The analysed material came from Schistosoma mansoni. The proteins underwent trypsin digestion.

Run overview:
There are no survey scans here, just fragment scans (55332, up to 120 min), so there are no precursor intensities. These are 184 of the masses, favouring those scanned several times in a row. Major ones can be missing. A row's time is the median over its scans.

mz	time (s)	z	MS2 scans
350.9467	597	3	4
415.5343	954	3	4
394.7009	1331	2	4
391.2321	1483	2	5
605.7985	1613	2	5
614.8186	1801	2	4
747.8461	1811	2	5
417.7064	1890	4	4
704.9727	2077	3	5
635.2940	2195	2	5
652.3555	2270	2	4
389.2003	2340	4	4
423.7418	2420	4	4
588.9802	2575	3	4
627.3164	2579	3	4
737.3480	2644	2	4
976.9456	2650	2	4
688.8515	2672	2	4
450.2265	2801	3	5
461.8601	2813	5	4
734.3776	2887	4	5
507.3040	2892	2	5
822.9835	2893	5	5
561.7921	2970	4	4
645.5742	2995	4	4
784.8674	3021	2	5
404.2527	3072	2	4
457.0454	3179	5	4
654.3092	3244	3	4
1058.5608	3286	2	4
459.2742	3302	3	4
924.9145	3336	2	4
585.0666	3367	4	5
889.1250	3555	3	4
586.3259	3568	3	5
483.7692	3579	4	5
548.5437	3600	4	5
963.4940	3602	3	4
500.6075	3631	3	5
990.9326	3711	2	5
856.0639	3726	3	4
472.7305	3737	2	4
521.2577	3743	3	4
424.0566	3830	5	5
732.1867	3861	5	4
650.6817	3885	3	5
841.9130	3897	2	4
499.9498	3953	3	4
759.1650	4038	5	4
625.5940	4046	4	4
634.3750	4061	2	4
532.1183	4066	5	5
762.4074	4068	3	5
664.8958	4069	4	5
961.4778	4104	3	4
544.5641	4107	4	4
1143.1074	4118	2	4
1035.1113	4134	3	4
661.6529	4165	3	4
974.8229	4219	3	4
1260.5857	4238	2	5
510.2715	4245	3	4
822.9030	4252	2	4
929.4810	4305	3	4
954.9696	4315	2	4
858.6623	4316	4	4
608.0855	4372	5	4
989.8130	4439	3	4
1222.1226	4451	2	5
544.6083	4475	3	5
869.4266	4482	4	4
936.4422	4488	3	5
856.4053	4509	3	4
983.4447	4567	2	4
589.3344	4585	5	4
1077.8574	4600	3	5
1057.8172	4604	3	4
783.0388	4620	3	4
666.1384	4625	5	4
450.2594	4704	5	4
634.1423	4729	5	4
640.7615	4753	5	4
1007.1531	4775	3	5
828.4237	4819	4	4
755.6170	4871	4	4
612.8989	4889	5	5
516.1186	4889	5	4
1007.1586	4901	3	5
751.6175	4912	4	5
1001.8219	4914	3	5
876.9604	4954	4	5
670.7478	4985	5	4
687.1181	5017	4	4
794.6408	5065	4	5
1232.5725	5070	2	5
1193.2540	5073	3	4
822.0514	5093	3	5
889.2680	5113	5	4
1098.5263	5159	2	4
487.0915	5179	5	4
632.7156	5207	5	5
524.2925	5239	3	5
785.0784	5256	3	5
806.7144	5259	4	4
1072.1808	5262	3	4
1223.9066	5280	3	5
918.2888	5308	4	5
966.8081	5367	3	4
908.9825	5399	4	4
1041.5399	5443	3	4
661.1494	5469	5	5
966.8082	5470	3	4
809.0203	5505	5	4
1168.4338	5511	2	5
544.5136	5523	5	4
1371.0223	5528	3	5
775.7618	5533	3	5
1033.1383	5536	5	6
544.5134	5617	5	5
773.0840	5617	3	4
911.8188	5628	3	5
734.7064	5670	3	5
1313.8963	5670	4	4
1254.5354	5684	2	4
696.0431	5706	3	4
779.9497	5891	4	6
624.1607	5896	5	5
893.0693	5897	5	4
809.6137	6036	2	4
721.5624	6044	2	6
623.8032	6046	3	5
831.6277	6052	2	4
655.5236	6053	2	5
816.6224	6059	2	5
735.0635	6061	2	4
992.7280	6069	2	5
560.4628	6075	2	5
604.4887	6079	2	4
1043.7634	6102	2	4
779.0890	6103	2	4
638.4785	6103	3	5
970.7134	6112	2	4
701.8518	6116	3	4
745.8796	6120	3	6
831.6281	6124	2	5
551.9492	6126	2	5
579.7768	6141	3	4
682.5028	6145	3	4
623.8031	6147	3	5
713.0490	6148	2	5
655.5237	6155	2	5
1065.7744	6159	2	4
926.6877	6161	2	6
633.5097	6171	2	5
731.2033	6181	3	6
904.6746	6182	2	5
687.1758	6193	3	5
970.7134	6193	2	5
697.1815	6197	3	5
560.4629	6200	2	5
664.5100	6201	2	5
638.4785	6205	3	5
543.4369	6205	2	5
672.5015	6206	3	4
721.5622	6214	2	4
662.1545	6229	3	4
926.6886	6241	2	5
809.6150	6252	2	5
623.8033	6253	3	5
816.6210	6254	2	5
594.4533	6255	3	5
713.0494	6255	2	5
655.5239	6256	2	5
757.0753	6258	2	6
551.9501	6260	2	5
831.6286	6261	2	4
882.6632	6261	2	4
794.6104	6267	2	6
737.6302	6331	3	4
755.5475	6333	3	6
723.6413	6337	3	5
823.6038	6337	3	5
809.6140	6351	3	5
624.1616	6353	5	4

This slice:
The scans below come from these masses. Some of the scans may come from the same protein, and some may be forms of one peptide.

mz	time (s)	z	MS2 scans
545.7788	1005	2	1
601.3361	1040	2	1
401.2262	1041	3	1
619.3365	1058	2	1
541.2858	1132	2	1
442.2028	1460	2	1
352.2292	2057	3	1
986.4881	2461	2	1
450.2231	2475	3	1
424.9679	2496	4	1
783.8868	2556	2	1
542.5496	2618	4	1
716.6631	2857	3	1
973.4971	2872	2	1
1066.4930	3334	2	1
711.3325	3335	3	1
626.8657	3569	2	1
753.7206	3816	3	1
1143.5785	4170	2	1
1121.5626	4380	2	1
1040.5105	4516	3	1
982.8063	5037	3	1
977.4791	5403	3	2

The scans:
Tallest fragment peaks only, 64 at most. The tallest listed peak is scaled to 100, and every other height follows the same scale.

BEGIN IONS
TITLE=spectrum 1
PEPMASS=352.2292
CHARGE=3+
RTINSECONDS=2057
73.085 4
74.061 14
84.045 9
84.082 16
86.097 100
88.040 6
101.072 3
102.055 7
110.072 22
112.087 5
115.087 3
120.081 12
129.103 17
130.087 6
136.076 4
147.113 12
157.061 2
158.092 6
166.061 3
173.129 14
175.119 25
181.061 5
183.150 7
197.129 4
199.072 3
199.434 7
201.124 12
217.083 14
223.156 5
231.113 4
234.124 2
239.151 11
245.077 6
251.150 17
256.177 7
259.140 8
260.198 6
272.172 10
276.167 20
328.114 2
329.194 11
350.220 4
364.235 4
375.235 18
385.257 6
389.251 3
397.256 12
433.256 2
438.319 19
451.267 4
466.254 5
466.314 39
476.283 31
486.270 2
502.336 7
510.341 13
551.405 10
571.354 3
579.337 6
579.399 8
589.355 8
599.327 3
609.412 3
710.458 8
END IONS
Peptide: VRPLLTVTR
Conf.: 99%
Source protein: Paramyosin (A0A3Q0KFC9)
Marked peaks: 86.097 L/I immonium | 466.314 b4 | 476.283 y4 | 175.119 y1 | 276.167 y2 | 438.319 a4 | 375.235 y3 | 74.061 T immonium | 173.129 internal TV-CO | 201.124 internal TV | 239.151 b2-NH3 | 551.405 a5 | 259.140 y2-NH3 | 579.399 b5 | 256.177 b2 | 158.092 y1-NH3 | 112.087 R-NH3 immonium | 571.354 y5-H2O
Probable second peptide in the scan: VDETVIHLK [z=3] - 147.113 y1 | 260.198 y2 | 397.256 y3 | 510.341 y4 | 609.412 y5 | 710.458 y6

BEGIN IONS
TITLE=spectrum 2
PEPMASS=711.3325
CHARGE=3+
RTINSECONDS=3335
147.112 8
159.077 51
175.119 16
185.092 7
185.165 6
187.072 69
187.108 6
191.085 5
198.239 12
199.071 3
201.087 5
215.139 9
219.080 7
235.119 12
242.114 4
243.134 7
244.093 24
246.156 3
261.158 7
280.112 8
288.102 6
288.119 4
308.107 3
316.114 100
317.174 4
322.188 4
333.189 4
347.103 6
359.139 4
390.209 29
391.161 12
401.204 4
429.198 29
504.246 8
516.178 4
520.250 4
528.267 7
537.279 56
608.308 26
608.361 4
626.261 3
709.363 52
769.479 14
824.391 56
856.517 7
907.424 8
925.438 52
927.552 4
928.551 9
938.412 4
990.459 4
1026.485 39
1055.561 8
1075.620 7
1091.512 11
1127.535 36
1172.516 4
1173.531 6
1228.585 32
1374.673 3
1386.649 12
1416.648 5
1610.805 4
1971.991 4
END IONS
Peptide: DAEIVSMSATTTTDTAFGSAR
Conf.: 99%
Source protein: Paramyosin (A0A3Q0KFC9)
Marked peaks: 316.114 b3 | 187.072 b2 | 824.391 y8 | 537.279 y5 | 925.438 y9 | 709.363 y7 | 159.077 a2 | 1026.485 y10 | 1127.535 y11 | 1228.585 y12 | 429.198 b4 | 390.209 y4 | 175.119 y1 | 1386.649 y14 | 215.139 internal EI-CO | 907.424 y9-H2O | 528.267 b5 | 243.134 internal EI | 219.080 internal SM | 187.108 internal VS | 201.087 internal AE | 191.085 internal SM-CO | 288.119 a3 | 333.189 y3 | 401.204 a4 | 520.250 y5-NH3 | 246.156 y2

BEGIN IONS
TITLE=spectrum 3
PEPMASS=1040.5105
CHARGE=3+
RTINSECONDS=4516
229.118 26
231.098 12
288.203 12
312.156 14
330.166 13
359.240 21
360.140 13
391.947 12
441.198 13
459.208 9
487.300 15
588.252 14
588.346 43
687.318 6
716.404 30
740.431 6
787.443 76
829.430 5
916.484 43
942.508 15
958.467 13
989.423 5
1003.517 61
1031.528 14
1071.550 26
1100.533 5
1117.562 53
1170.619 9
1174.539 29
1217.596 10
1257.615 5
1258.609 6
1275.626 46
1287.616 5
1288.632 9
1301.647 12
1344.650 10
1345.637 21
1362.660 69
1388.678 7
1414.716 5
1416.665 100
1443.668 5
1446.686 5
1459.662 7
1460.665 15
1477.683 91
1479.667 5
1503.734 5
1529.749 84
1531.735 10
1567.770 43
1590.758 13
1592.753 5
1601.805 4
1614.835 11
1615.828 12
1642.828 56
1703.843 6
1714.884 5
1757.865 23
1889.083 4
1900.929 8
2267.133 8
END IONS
Peptide: DLTEEVEAMRLELIDSGTNSEAQTQALR
Conf.: 99%
Source protein: Paramyosin (A0A3Q0KFC9)
Marked peaks: 1416.665 b12 | 1477.683 y14 | 1529.749 b13 | 787.443 y7 | 1362.660 y13 | 1003.517 y9 | 1642.828 b14 | 1117.562 y10 | 1275.626 y12 | 588.346 y5 | 916.484 y8 | 716.404 y6 | 1174.539 b10 | 229.118 b2 | 1757.865 b15 | 359.240 y3 | 1345.637 y13-NH3 | 487.300 y4 | 1460.665 y14-NH3 | 588.252 b5 | 312.156 b3-H2O | 360.140 internal TEE | 330.166 b3 | 441.198 b4-H2O | 1590.758 y15 | 1615.828 a14 M+1 | 288.203 y2 | 231.098 internal TE | 1614.835 a14 | 1344.650 y13-H2O | 459.208 b4 | 1388.678 a12 | 1703.843 y16 | 687.318 b6 | 1258.609 y12-NH3 | 1100.533 y10-NH3 | 1257.615 y12-H2O | 1287.616 b11

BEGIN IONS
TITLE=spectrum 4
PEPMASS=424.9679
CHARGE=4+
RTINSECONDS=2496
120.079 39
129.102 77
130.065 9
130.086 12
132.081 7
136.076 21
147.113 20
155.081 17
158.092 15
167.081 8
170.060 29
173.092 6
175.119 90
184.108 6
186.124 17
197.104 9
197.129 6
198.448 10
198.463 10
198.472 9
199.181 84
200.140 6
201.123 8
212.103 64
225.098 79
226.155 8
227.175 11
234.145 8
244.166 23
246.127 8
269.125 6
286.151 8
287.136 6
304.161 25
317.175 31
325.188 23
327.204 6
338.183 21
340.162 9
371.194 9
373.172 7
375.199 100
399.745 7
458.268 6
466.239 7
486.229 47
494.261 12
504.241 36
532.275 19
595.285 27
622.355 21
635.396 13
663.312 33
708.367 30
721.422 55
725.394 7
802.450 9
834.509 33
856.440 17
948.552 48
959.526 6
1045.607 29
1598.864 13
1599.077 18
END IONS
Peptide: SHIQELKEDLEAER
Conf.: 99%
Source protein: Paramyosin (A0A3Q0KFC9)
Marked peaks: 375.199 y3 | 175.119 y1 | 225.098 b2 | 486.229 y4-H2O | 504.241 y4 | 708.367 b6 | 595.285 b5 | 304.161 y2 | 338.183 b3 | 158.092 y1-NH3 | 371.194 internal IQE | 197.104 a2 | 286.151 y2-H2O | 373.172 internal KED | 466.239 b4 | 287.136 y2-NH3

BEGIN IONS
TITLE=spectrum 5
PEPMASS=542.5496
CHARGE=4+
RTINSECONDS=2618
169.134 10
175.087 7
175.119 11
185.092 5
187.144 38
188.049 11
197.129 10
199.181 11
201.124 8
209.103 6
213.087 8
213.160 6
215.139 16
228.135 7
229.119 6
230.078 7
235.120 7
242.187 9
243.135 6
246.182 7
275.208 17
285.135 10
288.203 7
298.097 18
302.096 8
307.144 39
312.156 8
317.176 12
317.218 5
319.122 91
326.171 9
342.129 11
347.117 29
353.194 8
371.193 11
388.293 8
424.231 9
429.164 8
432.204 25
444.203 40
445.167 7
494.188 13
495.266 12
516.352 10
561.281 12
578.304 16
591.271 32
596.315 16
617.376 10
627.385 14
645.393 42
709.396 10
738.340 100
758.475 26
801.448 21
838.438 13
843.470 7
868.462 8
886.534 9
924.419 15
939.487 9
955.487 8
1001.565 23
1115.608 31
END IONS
Peptide: KSHAATLETLNDQIEQLKK
Conf.: 99%
Source protein: Paramyosin (A0A3Q0KFC9)
Marked peaks: 645.393 y5 | 1115.608 y9 | 758.475 y6 | 1001.565 y8 | 275.208 y2 | 596.315 b6 | 578.304 b6-H2O | 627.385 y5-H2O | 838.438 b8 | 495.266 b5 | 371.193 internal QIE | 709.396 b7 | 516.352 y4 | 939.487 b9 | 886.534 y7 | 424.231 b4 | 353.194 b3 | 388.293 y3

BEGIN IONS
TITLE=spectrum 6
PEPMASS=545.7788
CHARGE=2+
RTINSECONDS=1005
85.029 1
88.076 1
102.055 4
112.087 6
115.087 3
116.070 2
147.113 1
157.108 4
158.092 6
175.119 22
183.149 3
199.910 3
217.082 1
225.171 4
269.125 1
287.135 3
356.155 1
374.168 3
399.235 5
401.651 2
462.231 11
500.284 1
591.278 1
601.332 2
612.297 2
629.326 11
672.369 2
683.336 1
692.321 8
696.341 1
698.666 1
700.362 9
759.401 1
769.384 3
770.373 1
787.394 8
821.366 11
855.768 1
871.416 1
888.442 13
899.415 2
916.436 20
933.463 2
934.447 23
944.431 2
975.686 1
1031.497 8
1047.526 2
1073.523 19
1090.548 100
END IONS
Peptide: RLETEASER
Conf.: 99%
Source protein: Paramyosin (A0A3Q0KFC9)
Marked peaks: 1090.548 precursor | 934.447 y8 | 175.119 y1 | 916.436 b8 | 888.442 a8 | 821.366 y7 | 629.326 b5 | 462.231 y4 | 700.362 b6 | 787.394 b7 | 692.321 y6 | 158.092 y1-NH3 | 112.087 R-NH3 immonium | 399.235 b3 | 102.055 E immonium | 157.108 y1-H2O | 769.384 b7-H2O | 287.135 y2-NH3 | 374.168 y3-NH3 | 899.415 b8-NH3 | 672.369 a6 | 612.297 b5-NH3 | 601.332 a5 | 683.336 b6-NH3 | 217.082 internal SE | 500.284 b4 | 770.373 b7-NH3 | 759.401 a7 | 591.278 y5

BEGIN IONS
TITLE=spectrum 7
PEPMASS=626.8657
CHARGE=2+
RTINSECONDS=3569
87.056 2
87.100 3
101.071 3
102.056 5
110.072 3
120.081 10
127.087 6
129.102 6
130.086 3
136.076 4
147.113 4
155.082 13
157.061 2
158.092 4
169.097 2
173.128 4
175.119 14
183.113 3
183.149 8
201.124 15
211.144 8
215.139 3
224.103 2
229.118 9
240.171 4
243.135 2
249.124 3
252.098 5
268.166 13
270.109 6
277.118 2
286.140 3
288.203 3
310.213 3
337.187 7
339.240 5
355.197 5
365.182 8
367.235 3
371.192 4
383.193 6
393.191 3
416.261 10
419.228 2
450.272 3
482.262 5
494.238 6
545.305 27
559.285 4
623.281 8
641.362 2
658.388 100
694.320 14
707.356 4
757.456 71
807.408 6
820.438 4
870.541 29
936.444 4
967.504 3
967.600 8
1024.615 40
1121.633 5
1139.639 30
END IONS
Peptide: IDGPLVLEQLR
Conf.: 99%
Source protein: Paramyosin (A0A3Q0KFC9)
Marked peaks: 658.388 y5 | 757.456 y6 | 1024.615 y9 | 1139.639 y10 | 870.541 y7 | 545.305 y4 | 201.124 a2 | 175.119 y1 | 268.166 internal GPL | 155.082 internal GP | 416.261 y3 | 229.118 b2 | 967.600 y8 | 365.182 b4-H2O | 183.149 internal PL-CO | 211.144 internal PL | 270.109 internal DGP | 127.087 internal GP-CO | 383.193 b4 | 355.197 a4 | 1121.633 y10-H2O | 102.056 E immonium | 371.192 internal LEQ | 158.092 y1-NH3 | 101.071 Q immonium | 310.213 internal PLV | 288.203 y2 | 367.235 internal GPLV | 215.139 internal LE-CO | 286.140 b3 | 641.362 y5-NH3 | 243.135 internal LE

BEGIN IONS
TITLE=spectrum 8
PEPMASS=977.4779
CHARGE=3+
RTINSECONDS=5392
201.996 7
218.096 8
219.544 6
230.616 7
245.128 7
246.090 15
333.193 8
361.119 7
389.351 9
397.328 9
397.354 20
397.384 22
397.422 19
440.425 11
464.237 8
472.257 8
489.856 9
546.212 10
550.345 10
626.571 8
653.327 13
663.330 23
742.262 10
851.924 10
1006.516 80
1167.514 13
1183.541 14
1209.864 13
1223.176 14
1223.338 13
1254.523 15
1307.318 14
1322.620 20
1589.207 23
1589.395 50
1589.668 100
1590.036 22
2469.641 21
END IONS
Peptide: NMDPLNDNVVALLQASNDPFVQAMWK
Conf.: 90%
Source protein: Paramyosin (A0A3Q0KFC9)
Marked peaks: 1006.516 y8 | 663.330 y5 | 1322.620 y11 | 246.090 b2 | 1183.541 b11 | 653.327 internal PLNDNV | 472.257 internal PFVQ | 464.237 y3 | 218.096 a2 | 333.193 y2 | 361.119 b3

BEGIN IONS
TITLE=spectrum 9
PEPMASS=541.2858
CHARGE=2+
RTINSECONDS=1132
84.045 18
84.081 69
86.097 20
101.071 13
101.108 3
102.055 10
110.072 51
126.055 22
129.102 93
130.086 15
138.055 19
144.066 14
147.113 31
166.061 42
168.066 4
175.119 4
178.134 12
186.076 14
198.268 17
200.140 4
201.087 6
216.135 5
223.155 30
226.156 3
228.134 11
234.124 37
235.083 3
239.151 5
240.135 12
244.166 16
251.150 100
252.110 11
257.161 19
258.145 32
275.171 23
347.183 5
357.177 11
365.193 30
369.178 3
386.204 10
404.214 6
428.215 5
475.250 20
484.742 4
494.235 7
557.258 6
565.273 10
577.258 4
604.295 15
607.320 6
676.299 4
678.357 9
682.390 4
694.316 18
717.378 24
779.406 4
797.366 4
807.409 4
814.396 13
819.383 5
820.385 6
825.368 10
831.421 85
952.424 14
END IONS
Peptide: LHNLEAEQK
Conf.: 99%
Source protein: Paramyosin (A0A3Q0KFC9)
Marked peaks: 251.150 b2 | 129.102 y1-H2O | 831.421 y7 | 84.081 K-NH3 immonium | 110.072 H immonium | 258.145 y2-NH3 | 147.113 y1 | 365.193 b3 | 223.155 a2 | 717.378 y6 | 275.171 y2 | 86.097 L/I immonium | 475.250 y4 | 257.161 y2-H2O | 84.045 E-H2O immonium | 604.295 y5 | 130.086 y1-NH3 | 101.071 Q immonium | 814.396 y7-NH3 | 357.177 internal NLE | 252.110 internal HN | 228.134 internal NL | 102.055 E immonium | 386.204 y3-H2O | 678.357 b6 | 494.235 internal HNLE | 404.214 y3 | 201.087 internal EA | 607.320 b5 | 428.215 internal NLEA | 347.183 b3-H2O | 484.742 y8++ | 200.140 internal NL-CO | 101.108 K immonium

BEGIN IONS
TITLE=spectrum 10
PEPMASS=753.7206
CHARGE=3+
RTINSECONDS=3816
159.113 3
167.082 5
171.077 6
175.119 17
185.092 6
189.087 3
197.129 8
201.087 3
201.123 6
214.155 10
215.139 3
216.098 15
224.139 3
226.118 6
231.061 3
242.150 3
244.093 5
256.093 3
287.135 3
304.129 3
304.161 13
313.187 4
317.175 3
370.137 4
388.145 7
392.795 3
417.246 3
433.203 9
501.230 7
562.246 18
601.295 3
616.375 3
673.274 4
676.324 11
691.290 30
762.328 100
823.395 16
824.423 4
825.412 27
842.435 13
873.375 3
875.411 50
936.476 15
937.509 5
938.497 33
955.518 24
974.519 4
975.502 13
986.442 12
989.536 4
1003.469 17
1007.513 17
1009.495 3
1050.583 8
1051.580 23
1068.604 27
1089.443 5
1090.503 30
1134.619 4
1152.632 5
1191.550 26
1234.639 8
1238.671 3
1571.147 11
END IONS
Peptide: QLTDRIDLLTSQLAEEEER
Conf.: 99%
Source protein: Paramyosin (A0A3Q0KFC9)
Marked peaks: 762.328 y6 | 875.411 y7 | 938.497 b8-NH3 | 1090.503 y9 | 691.290 y5 | 1068.604 b9 | 825.412 b7-NH3 | 1191.550 y10 | 955.518 b8 | 1051.580 b9-NH3 | 562.246 y4 | 1003.469 y8 | 175.119 y1 | 216.098 internal SQ | 304.161 y2 | 842.435 b7 | 986.442 y8-NH3 | 214.155 a2 | 433.203 y3 | 197.129 internal LT-H2O | 171.077 internal TS-H2O | 1152.632 b10-NH3 | 937.509 b8-H2O | 824.423 b7-H2O | 673.274 y5-H2O | 313.187 internal QLA | 201.087 internal AE | 287.135 y2-NH3 | 224.139 b2-H2O | 215.139 internal LT | 1238.671 b11-H2O | 242.150 b2 | 189.087 internal TS

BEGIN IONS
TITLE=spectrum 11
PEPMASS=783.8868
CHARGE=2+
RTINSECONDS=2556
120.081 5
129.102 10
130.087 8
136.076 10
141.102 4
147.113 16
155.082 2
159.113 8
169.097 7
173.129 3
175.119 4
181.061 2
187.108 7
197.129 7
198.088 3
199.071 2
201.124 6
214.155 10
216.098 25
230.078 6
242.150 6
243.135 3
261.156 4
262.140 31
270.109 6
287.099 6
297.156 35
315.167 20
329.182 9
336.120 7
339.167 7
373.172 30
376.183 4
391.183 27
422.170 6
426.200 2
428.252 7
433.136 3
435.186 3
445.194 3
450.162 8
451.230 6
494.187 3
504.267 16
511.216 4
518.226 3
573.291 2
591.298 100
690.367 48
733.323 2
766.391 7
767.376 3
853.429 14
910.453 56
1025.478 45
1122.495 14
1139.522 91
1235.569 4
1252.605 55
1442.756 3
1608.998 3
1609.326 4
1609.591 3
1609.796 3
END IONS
Peptide: VSQLNDGYVSIEDK
Conf.: 99%
Source protein: Paramyosin (A0A3Q0KFC9)
Marked peaks: 591.298 y5 | 1139.522 y10 | 910.453 y8 | 1252.605 y11 | 690.367 y6 | 1025.478 y9 | 297.156 b3-H2O | 262.140 y2 | 373.172 y3-H2O | 391.183 y3 | 216.098 internal SQ | 315.167 b3 | 504.267 y4 | 147.113 y1 | 1122.495 y10-NH3 | 853.429 y7 | 214.155 internal QL-CO | 136.076 Y immonium | 129.102 y1-H2O | 329.182 internal SQL | 159.113 a2 | 450.162 internal NDGY | 130.087 y1-NH3 | 187.108 b2 | 428.252 b4 | 336.120 internal DGY | 169.097 b2-H2O | 242.150 internal QL | 201.124 internal SI | 287.099 internal NDG | 230.078 internal ND | 1235.569 y11-NH3 | 198.088 internal SQ-H2O | 435.186 internal DGYV | 173.129 internal SI-CO | 445.194 internal SIED | 243.135 internal IE | 573.291 y5-H2O

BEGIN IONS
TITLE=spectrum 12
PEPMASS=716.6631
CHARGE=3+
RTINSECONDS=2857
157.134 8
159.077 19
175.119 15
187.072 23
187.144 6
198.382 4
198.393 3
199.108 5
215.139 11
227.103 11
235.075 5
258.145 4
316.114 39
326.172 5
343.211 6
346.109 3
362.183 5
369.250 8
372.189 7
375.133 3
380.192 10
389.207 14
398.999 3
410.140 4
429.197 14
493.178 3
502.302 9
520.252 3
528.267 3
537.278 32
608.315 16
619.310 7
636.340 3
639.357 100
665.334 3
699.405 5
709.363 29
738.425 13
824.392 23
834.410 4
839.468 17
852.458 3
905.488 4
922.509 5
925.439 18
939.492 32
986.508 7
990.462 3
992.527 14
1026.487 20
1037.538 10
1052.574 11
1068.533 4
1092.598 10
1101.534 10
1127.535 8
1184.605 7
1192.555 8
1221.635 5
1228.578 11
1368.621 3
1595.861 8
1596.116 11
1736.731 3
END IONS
Compared with scan 2, the neutral mass is about 15.99 Da heavier. The peaks in common include that scan's y1, y5, y7, y8, y9, y10, y11 and y12.
Peptide: DAEIVSM[Oxidation]SATTTTDTAFGSAR
Conf.: 99%
Source protein: Paramyosin (A0A3Q0KFC9)
Marked peaks: 316.114 b3 | 537.278 y5 | 709.363 y7 | 824.392 y8 | 187.072 b2 | 1026.487 y10 | 159.077 a2 | 925.439 y9 | 608.315 y6 | 175.119 y1 | 429.197 b4 | 1228.578 y12 | 1127.535 y11 | 528.267 b5 | 520.252 y5-NH3
Probable second peptide in the scan: ALFDM[Oxidation]TVPQAPAR [z=2] - 343.211 y3 | 639.357 y6 | 738.425 y7 | 839.468 y8 | 986.508 y9 | 1101.534 y10

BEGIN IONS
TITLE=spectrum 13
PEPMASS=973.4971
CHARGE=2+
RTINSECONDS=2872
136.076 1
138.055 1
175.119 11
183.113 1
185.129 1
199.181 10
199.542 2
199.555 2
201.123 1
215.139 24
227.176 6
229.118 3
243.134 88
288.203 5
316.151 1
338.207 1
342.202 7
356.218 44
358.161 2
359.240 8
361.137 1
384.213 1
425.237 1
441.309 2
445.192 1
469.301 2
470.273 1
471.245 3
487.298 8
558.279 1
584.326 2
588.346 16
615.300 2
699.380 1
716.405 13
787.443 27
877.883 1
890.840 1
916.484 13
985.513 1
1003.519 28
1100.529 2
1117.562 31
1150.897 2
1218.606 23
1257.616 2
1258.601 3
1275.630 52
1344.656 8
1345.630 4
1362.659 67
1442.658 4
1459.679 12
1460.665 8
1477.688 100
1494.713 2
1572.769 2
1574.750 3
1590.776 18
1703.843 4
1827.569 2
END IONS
Against scan 3, the neutral mass is about 1173.53 Da lighter. Shared peaks include scan 3's y8, y9, y10, y12, y13, y14, y15 and y16. Shifted by that mass: that scan's b12 to 243.134 (b2 here), b13 to 356.218 (b3 here), b14 to 469.301 (b4 here), b15 to 584.326 (b5 here).
Peptide: LELIDSGTNSEAQTQALR
Conf.: 99%
Source protein: Paramyosin (A0A3Q0KFC9)
Marked peaks: 1477.688 y14 | 243.134 b2 | 1362.659 y13 | 1275.630 y12 | 356.218 b3 | 1117.562 y10 | 1003.519 y9 | 787.443 y7 | 215.139 a2 | 1218.606 y11 | 1590.776 y15 | 588.346 y5 | 916.484 y8 | 716.405 y6 | 1459.679 b14 | 175.119 y1 | 199.181 internal LI-CO | 487.298 y4 | 1460.665 y14-NH3 | 1344.656 y13-H2O | 359.240 y3 | 342.202 internal LID | 227.176 internal LI | 288.203 y2 | 1442.658 b14-NH3 | 1703.843 y16 | 1345.630 y13-NH3 | 471.245 internal ELID | 229.118 internal ID | 1258.601 y12-NH3 | 584.326 b5 | 1100.529 y10-NH3 | 1572.769 y15-H2O | 441.309 a4 | 1257.616 y12-H2O | 469.301 b4 | 338.207 b3-H2O | 985.513 y9-H2O | 699.380 y6-NH3 | 316.151 internal IDS | 201.123 internal ID-CO | 361.137 internal DSGT | 185.129 internal AL | 470.273 y4-NH3

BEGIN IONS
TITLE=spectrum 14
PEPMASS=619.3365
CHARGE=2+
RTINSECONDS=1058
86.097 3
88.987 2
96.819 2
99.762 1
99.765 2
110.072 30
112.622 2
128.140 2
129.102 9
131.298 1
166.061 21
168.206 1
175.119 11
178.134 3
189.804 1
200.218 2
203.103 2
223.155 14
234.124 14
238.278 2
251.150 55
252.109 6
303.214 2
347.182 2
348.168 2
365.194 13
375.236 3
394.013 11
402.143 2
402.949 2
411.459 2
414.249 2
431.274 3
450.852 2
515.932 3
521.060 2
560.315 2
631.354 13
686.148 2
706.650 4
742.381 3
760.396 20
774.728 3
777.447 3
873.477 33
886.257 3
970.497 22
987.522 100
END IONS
Compared with scan 9, this peptide measures about 156.10 Da heavier. The peaks in common include that scan's b2 and b3. Shifted by that mass: that scan's y1 to 303.214 (y2 here), y2 to 431.274 (y3 here), y3 to 560.315 (y4 here), y4 to 631.354 (y5 here), y5 to 760.396 (y6 here).
Peptide: LHNLEAEQKR
Conf.: 99%
Source protein: Paramyosin (A0A3Q0KFC9)
Marked peaks: 987.522 y8 | 251.150 b2 | 873.477 y7 | 110.072 H immonium | 970.497 y8-NH3 | 760.396 y6 | 223.155 a2 | 365.194 b3 | 631.354 y5 | 175.119 y1 | 252.109 internal HN | 86.097 L/I immonium | 431.274 y3 | 742.381 y6-H2O | 560.315 y4 | 347.182 b3-H2O | 348.168 b3-NH3 | 303.214 y2 | 414.249 y3-NH3

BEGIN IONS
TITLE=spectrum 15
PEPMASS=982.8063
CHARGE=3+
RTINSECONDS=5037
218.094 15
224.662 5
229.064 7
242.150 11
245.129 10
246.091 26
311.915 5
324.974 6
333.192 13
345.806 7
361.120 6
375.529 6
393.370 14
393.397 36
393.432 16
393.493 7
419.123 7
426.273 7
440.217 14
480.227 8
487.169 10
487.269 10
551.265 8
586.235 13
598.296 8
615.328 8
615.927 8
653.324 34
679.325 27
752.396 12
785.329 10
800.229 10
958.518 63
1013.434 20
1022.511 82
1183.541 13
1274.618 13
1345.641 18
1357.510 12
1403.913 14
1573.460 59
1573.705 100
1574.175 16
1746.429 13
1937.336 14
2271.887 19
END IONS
Relative to scan 8, this peptide measures about 15.99 Da heavier. Recurring here: scan 8's b2, b3, b11 and y2. Moved by the same mass: scan 8's y3 to 480.227, y5 to 679.325, y8 to 1022.511.
Peptide: NMDPLNDNVVALLQASNDPFVQAM[Oxidation]WK
Conf.: 90%
Source protein: Paramyosin (A0A3Q0KFC9)
Marked peaks: 1022.511 y8 | 958.518 y8-CH4SO | 653.324 internal PLNDNV | 679.325 y5 | 246.091 b2 | 1013.434 b9 | 218.094 a2 | 440.217 internal DPLN | 1183.541 b11 | 333.192 y2 | 1274.618 y11-CH4SO | 487.269 y4-CH4SO | 551.265 y4 | 615.328 y5-CH4SO | 480.227 y3 | 426.273 internal ALLQ | 229.064 b2-NH3 | 361.120 b3

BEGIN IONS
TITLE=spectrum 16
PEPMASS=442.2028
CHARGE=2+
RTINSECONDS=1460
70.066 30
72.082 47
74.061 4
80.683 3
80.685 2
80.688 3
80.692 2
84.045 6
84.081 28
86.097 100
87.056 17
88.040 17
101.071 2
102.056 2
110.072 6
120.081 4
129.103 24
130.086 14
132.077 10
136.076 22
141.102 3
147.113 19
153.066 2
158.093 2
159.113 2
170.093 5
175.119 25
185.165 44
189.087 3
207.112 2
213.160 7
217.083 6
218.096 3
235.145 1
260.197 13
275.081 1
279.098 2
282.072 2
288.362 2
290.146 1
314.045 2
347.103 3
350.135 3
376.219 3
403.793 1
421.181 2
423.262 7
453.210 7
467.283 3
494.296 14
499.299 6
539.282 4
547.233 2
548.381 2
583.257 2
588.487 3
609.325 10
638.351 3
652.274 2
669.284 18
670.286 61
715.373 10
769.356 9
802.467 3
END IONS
Peptide: NC[Carbamidomethyl]DAYLK
Conf.: 99%
Source protein: Paramyosin (A0A3Q0KFC9)
Marked peaks: 86.097 L/I immonium | 84.081 K-NH3 immonium | 129.103 y1-H2O | 136.076 Y immonium | 147.113 y1 | 88.040 D immonium | 87.056 a1 | 494.296 y4 | 130.086 y1-NH3 | 260.197 y2 | 609.325 y5 | 769.356 y6 | 423.262 y3 | 347.103 internal C[Carbamidomethyl]DA | 350.135 internal DAY | 275.081 b2

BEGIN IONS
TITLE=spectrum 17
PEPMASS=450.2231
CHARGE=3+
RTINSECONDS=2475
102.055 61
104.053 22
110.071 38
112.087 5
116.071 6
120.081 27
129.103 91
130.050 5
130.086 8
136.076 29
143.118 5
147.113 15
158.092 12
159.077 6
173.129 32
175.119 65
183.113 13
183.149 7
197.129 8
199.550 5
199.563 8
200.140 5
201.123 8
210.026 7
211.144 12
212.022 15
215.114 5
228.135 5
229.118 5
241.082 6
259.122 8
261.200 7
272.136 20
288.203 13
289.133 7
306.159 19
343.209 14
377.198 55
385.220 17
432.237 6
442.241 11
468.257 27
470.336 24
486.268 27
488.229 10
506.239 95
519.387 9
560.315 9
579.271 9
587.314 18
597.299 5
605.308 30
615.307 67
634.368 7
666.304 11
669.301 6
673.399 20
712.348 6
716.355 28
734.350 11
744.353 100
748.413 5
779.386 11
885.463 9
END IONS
Peptide: RDLTEEVEAMR
Conf.: 99%
Source protein: Paramyosin (A0A3Q0KFC9)
Marked peaks: 744.353 b6 | 506.239 y4 | 615.307 b5 | 175.119 y1 | 102.055 E immonium | 377.198 y3 | 605.308 y5 | 716.355 a6 | 468.257 b4-H2O | 486.268 b4 | 104.053 M immonium | 272.136 b2 | 306.159 y2 | 587.314 a5 | 385.220 b3 | 158.092 y1-NH3 | 734.350 y6 | 488.229 y4-H2O | 201.123 internal DL-CO | 289.133 y2-NH3 | 229.118 internal DL | 112.087 R-NH3 immonium | 597.299 b5-H2O

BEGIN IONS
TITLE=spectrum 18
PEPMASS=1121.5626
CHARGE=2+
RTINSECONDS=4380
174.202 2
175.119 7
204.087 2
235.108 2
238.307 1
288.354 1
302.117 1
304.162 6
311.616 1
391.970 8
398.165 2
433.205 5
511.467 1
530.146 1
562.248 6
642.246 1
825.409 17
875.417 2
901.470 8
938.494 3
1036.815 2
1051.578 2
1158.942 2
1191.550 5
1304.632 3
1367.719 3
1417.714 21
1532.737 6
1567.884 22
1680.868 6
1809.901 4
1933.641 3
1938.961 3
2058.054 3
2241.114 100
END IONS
Relative to scan 10, the neutral mass is about 17.03 Da lighter. The peaks in common include that scan's y1, y2, y3, y4, y7 and y10. Shifted by that mass: that scan's b7 to 825.409, b8 to 938.494, b9 to 1051.578.
Peptide: [Gln->pyro-Glu]-QLTDRIDLLTSQLAEEEER
Conf.: 99%
Source protein: Paramyosin (A0A3Q0KFC9)
Marked peaks: 1417.714 y12 | 825.409 b7 | 901.470 y15++ | 175.119 y1 | 304.162 y2 | 1532.737 y13 | 1680.868 b15 | 562.248 y4 | 1191.550 y10 | 433.205 y3 | 1367.719 b12 | 1304.632 y11 | 1938.961 b17 | 938.494 b8 | 875.417 y7 | 1051.578 b9

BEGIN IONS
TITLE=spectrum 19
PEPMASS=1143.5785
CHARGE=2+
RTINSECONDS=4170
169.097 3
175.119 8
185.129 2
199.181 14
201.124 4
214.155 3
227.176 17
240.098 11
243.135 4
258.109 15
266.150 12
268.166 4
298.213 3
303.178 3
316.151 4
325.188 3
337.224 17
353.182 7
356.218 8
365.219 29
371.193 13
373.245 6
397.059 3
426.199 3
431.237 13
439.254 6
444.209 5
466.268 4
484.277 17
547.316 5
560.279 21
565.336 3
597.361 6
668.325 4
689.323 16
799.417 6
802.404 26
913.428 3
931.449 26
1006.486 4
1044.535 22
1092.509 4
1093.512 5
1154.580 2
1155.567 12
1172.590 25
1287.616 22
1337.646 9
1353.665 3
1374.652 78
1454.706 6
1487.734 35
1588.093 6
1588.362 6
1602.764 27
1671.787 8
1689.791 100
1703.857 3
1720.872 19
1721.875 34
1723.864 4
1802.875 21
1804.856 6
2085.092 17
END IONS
Peptide: LLEQISDLSDQLELEEQQR
Conf.: 99%
Source protein: Paramyosin (A0A3Q0KFC9)
Marked peaks: 1689.791 y14 | 1374.652 y11 | 1487.734 y12 | 1602.764 y13 | 802.404 y6 | 931.449 y7 | 1172.590 y9 | 1044.535 y8 | 1287.616 y10 | 1802.875 y15 | 560.279 y4 | 227.176 b2 | 484.277 b4 | 689.323 y5 | 258.109 internal EQ | 199.181 a2 | 371.193 internal LEQ | 431.237 y3 | 1155.567 y9-NH3 | 240.098 internal EQ-H2O | 1671.787 y14-H2O | 175.119 y1 | 356.218 b3 | 353.182 internal LEQ-H2O | 597.361 b5 | 799.417 b7 | 444.209 internal QISD | 243.135 internal LE | 201.124 internal IS | 316.151 internal ISD | 466.268 b4-H2O | 303.178 y2 | 1154.580 y9-H2O

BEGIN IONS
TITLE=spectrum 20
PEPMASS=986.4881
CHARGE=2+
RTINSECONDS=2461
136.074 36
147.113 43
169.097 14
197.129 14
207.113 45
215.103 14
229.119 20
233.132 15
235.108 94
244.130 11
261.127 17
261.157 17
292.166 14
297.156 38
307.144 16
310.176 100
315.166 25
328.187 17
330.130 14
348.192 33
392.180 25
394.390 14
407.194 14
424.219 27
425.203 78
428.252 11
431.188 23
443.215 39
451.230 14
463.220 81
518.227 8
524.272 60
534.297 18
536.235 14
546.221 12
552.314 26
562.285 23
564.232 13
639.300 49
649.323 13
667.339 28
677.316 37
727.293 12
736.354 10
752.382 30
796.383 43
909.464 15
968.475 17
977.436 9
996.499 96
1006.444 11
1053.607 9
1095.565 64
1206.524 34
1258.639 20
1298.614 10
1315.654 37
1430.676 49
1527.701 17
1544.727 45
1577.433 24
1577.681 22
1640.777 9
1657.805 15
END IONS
Relative to scan 11, the neutral mass is about 405.20 Da heavier. Shared peaks include scan 11's b3, b4 and y1. Shifted by that mass: that scan's y2 to 667.339 (y5 here), y3 to 796.383 (y6 here), y4 to 909.464 (y7 here), y5 to 996.499 (y8 here), y6 to 1095.565 (y9 here).
Peptide: VSQLNDGYVSIEDKYNK
Conf.: 99%
Source protein: Paramyosin (A0A3Q0KFC9)
Marked peaks: 996.499 y8 | 1095.565 y9 | 1430.676 y12 | 1544.727 y13 | 796.383 y6 | 147.113 y1 | 297.156 b3-H2O | 1315.654 y11 | 136.074 Y immonium | 667.339 y5 | 424.219 y3 | 552.314 y4 | 315.166 b3 | 1258.639 y10 | 261.157 y2 | 1527.701 y13-NH3 | 909.464 y7 | 1657.805 y14 | 536.235 internal EDKY | 292.166 internal KY | 169.097 b2-H2O | 407.194 y3-NH3 | 649.323 y5-H2O | 428.252 b4 | 244.130 y2-NH3 | 1298.614 y11-NH3 | 1640.777 y14-NH3

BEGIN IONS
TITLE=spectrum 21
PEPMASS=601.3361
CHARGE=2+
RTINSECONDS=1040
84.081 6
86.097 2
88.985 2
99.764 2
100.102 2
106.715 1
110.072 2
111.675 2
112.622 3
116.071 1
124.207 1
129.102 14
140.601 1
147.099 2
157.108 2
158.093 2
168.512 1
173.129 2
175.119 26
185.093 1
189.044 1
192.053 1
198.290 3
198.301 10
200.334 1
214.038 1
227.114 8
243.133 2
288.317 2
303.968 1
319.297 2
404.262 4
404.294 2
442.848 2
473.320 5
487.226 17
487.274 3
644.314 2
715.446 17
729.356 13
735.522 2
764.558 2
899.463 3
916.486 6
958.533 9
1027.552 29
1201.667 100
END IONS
Peptide: SRQDIEVAKR
Conf.: 99%
Source protein: Paramyosin (A0A3Q0KFC9)
Marked peaks: 1201.667 precursor | 1027.552 b9 | 175.119 y1 | 487.226 b4 | 715.446 y6 | 729.356 b6 | 958.533 y8 | 227.114 b2-NH3 | 84.081 K-NH3 immonium | 473.320 y4 | 899.463 b8 | 158.093 y1-NH3 | 157.108 y1-H2O | 243.133 internal IE | 86.097 L/I immonium

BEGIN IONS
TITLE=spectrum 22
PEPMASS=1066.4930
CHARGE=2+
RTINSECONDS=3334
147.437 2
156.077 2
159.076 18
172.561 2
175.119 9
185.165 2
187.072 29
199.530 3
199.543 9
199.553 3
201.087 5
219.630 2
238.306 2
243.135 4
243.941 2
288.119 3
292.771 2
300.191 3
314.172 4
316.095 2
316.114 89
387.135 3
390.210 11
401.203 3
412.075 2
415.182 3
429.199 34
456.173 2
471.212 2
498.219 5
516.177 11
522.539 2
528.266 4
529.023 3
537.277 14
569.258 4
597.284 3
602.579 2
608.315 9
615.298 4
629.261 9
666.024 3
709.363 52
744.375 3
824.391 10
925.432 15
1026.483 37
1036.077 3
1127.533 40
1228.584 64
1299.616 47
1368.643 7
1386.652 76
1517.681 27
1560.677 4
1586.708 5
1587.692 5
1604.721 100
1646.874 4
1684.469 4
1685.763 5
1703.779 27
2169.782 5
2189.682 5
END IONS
The same neutral mass as scan 2, at another charge and at about the same time. The peaks in common include scan 2's y5, y7, y8, y9, y10, y11, y12 and y14.
Peptide: DAEIVSMSATTTTDTAFGSAR
Conf.: 99%
Source protein: Paramyosin (A0A3Q0KFC9)
Marked peaks: 1604.721 y16 | 316.114 b3 | 1386.652 y14 | 1228.584 y12 | 709.363 y7 | 1299.616 y13 | 1127.533 y11 | 1026.483 y10 | 429.199 b4 | 187.072 b2 | 1703.779 y17 | 1517.681 y15 | 159.076 a2 | 925.432 y9 | 537.277 y5 | 390.210 y4 | 824.391 y8 | 608.315 y6 | 175.119 y1 | 1368.643 y14-H2O | 1587.692 y16-NH3 | 201.087 internal AE | 1586.708 y16-H2O | 528.266 b5 | 615.298 b6 | 314.172 internal AEI | 243.135 internal EI | 401.203 a4 | 288.119 a3 | 300.191 internal IVS | 597.284 b6-H2O

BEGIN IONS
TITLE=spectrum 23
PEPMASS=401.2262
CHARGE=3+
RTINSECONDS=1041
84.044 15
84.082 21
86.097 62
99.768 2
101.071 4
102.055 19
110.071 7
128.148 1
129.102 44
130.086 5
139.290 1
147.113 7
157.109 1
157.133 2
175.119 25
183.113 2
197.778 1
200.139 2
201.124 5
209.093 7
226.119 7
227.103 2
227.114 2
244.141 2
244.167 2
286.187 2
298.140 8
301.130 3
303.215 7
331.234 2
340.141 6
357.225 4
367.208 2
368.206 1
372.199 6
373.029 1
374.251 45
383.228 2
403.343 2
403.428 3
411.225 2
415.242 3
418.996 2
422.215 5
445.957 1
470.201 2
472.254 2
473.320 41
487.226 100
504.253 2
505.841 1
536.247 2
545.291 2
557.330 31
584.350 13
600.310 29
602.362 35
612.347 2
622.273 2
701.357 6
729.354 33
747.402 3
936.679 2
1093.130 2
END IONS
Same neutral mass as scan 21, in a different charge state and at about the same time. Shared peaks include that scan's b4, b6, y1 and y4.
Peptide: SRQDIEVAKR
Conf.: 99%
Source protein: Paramyosin (A0A3Q0KFC9)
Marked peaks: 487.226 b4 | 86.097 L/I immonium | 374.251 y3 | 473.320 y4 | 602.362 y5 | 729.354 b6 | 600.310 b5 | 175.119 y1 | 84.082 K-NH3 immonium | 102.055 E immonium | 84.044 E-H2O immonium | 584.350 y5-H2O | 303.215 y2 | 372.199 b3 | 701.357 a6 | 357.225 y3-NH3 | 101.071 Q immonium | 244.141 b2 | 200.139 internal AK | 286.187 y2-NH3 | 227.114 b2-NH3 | 470.201 b4-NH3 | 157.109 y1-H2O

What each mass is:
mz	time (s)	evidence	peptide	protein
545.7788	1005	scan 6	RLETEASER	Paramyosin (A0A3Q0KFC9)
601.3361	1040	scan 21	SRQDIEVAKR	Paramyosin (A0A3Q0KFC9)
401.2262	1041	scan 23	SRQDIEVAKR	Paramyosin (A0A3Q0KFC9)
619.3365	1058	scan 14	LHNLEAEQKR	Paramyosin (A0A3Q0KFC9)
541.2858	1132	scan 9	LHNLEAEQK	Paramyosin (A0A3Q0KFC9)
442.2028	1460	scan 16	NC[Carbamidomethyl]DAYLK	Paramyosin (A0A3Q0KFC9)
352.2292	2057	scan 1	VRPLLTVTR	Paramyosin (A0A3Q0KFC9)
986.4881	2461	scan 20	VSQLNDGYVSIEDKYNK	Paramyosin (A0A3Q0KFC9)
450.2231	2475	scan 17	RDLTEEVEAMR	Paramyosin (A0A3Q0KFC9)
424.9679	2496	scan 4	SHIQELKEDLEAER	Paramyosin (A0A3Q0KFC9)
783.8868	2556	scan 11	VSQLNDGYVSIEDK	Paramyosin (A0A3Q0KFC9)
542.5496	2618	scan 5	KSHAATLETLNDQIEQLKK	Paramyosin (A0A3Q0KFC9)
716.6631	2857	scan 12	DAEIVSM[Oxidation]SATTTTDTAFGSAR	Paramyosin (A0A3Q0KFC9)
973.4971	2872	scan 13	LELIDSGTNSEAQTQALR	Paramyosin (A0A3Q0KFC9)
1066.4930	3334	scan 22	DAEIVSMSATTTTDTAFGSAR	Paramyosin (A0A3Q0KFC9)
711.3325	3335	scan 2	DAEIVSMSATTTTDTAFGSAR	Paramyosin (A0A3Q0KFC9)
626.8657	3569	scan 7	IDGPLVLEQLR	Paramyosin (A0A3Q0KFC9)
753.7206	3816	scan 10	QLTDRIDLLTSQLAEEEER	Paramyosin (A0A3Q0KFC9)
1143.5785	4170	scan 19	LLEQISDLSDQLELEEQQR	Paramyosin (A0A3Q0KFC9)
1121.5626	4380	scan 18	[Gln->pyro-Glu]-QLTDRIDLLTSQLAEEEER	Paramyosin (A0A3Q0KFC9)
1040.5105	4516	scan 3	DLTEEVEAMRLELIDSGTNSEAQTQALR	Paramyosin (A0A3Q0KFC9)
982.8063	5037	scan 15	NMDPLNDNVVALLQASNDPFVQAM[Oxidation]WK	Paramyosin (A0A3Q0KFC9)
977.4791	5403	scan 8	NMDPLNDNVVALLQASNDPFVQAMWK	Paramyosin (A0A3Q0KFC9)

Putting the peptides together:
- Scans 1, 2, 3, 4, 5, 6, 7, 8, 9, 10, 11, 12, 13, 14, 15, 16, 17, 18, 19, 20, 21, 22 and 23: 18 peptides of Paramyosin (A0A3Q0KFC9). These scans cover residues 602-648, 695-705, 827-833, 846-854, 943-971, 985-1001, 1008-1026, 1054-1072, 1123-1136, 1147-1175 and 1204-1222 of its 1994 residues.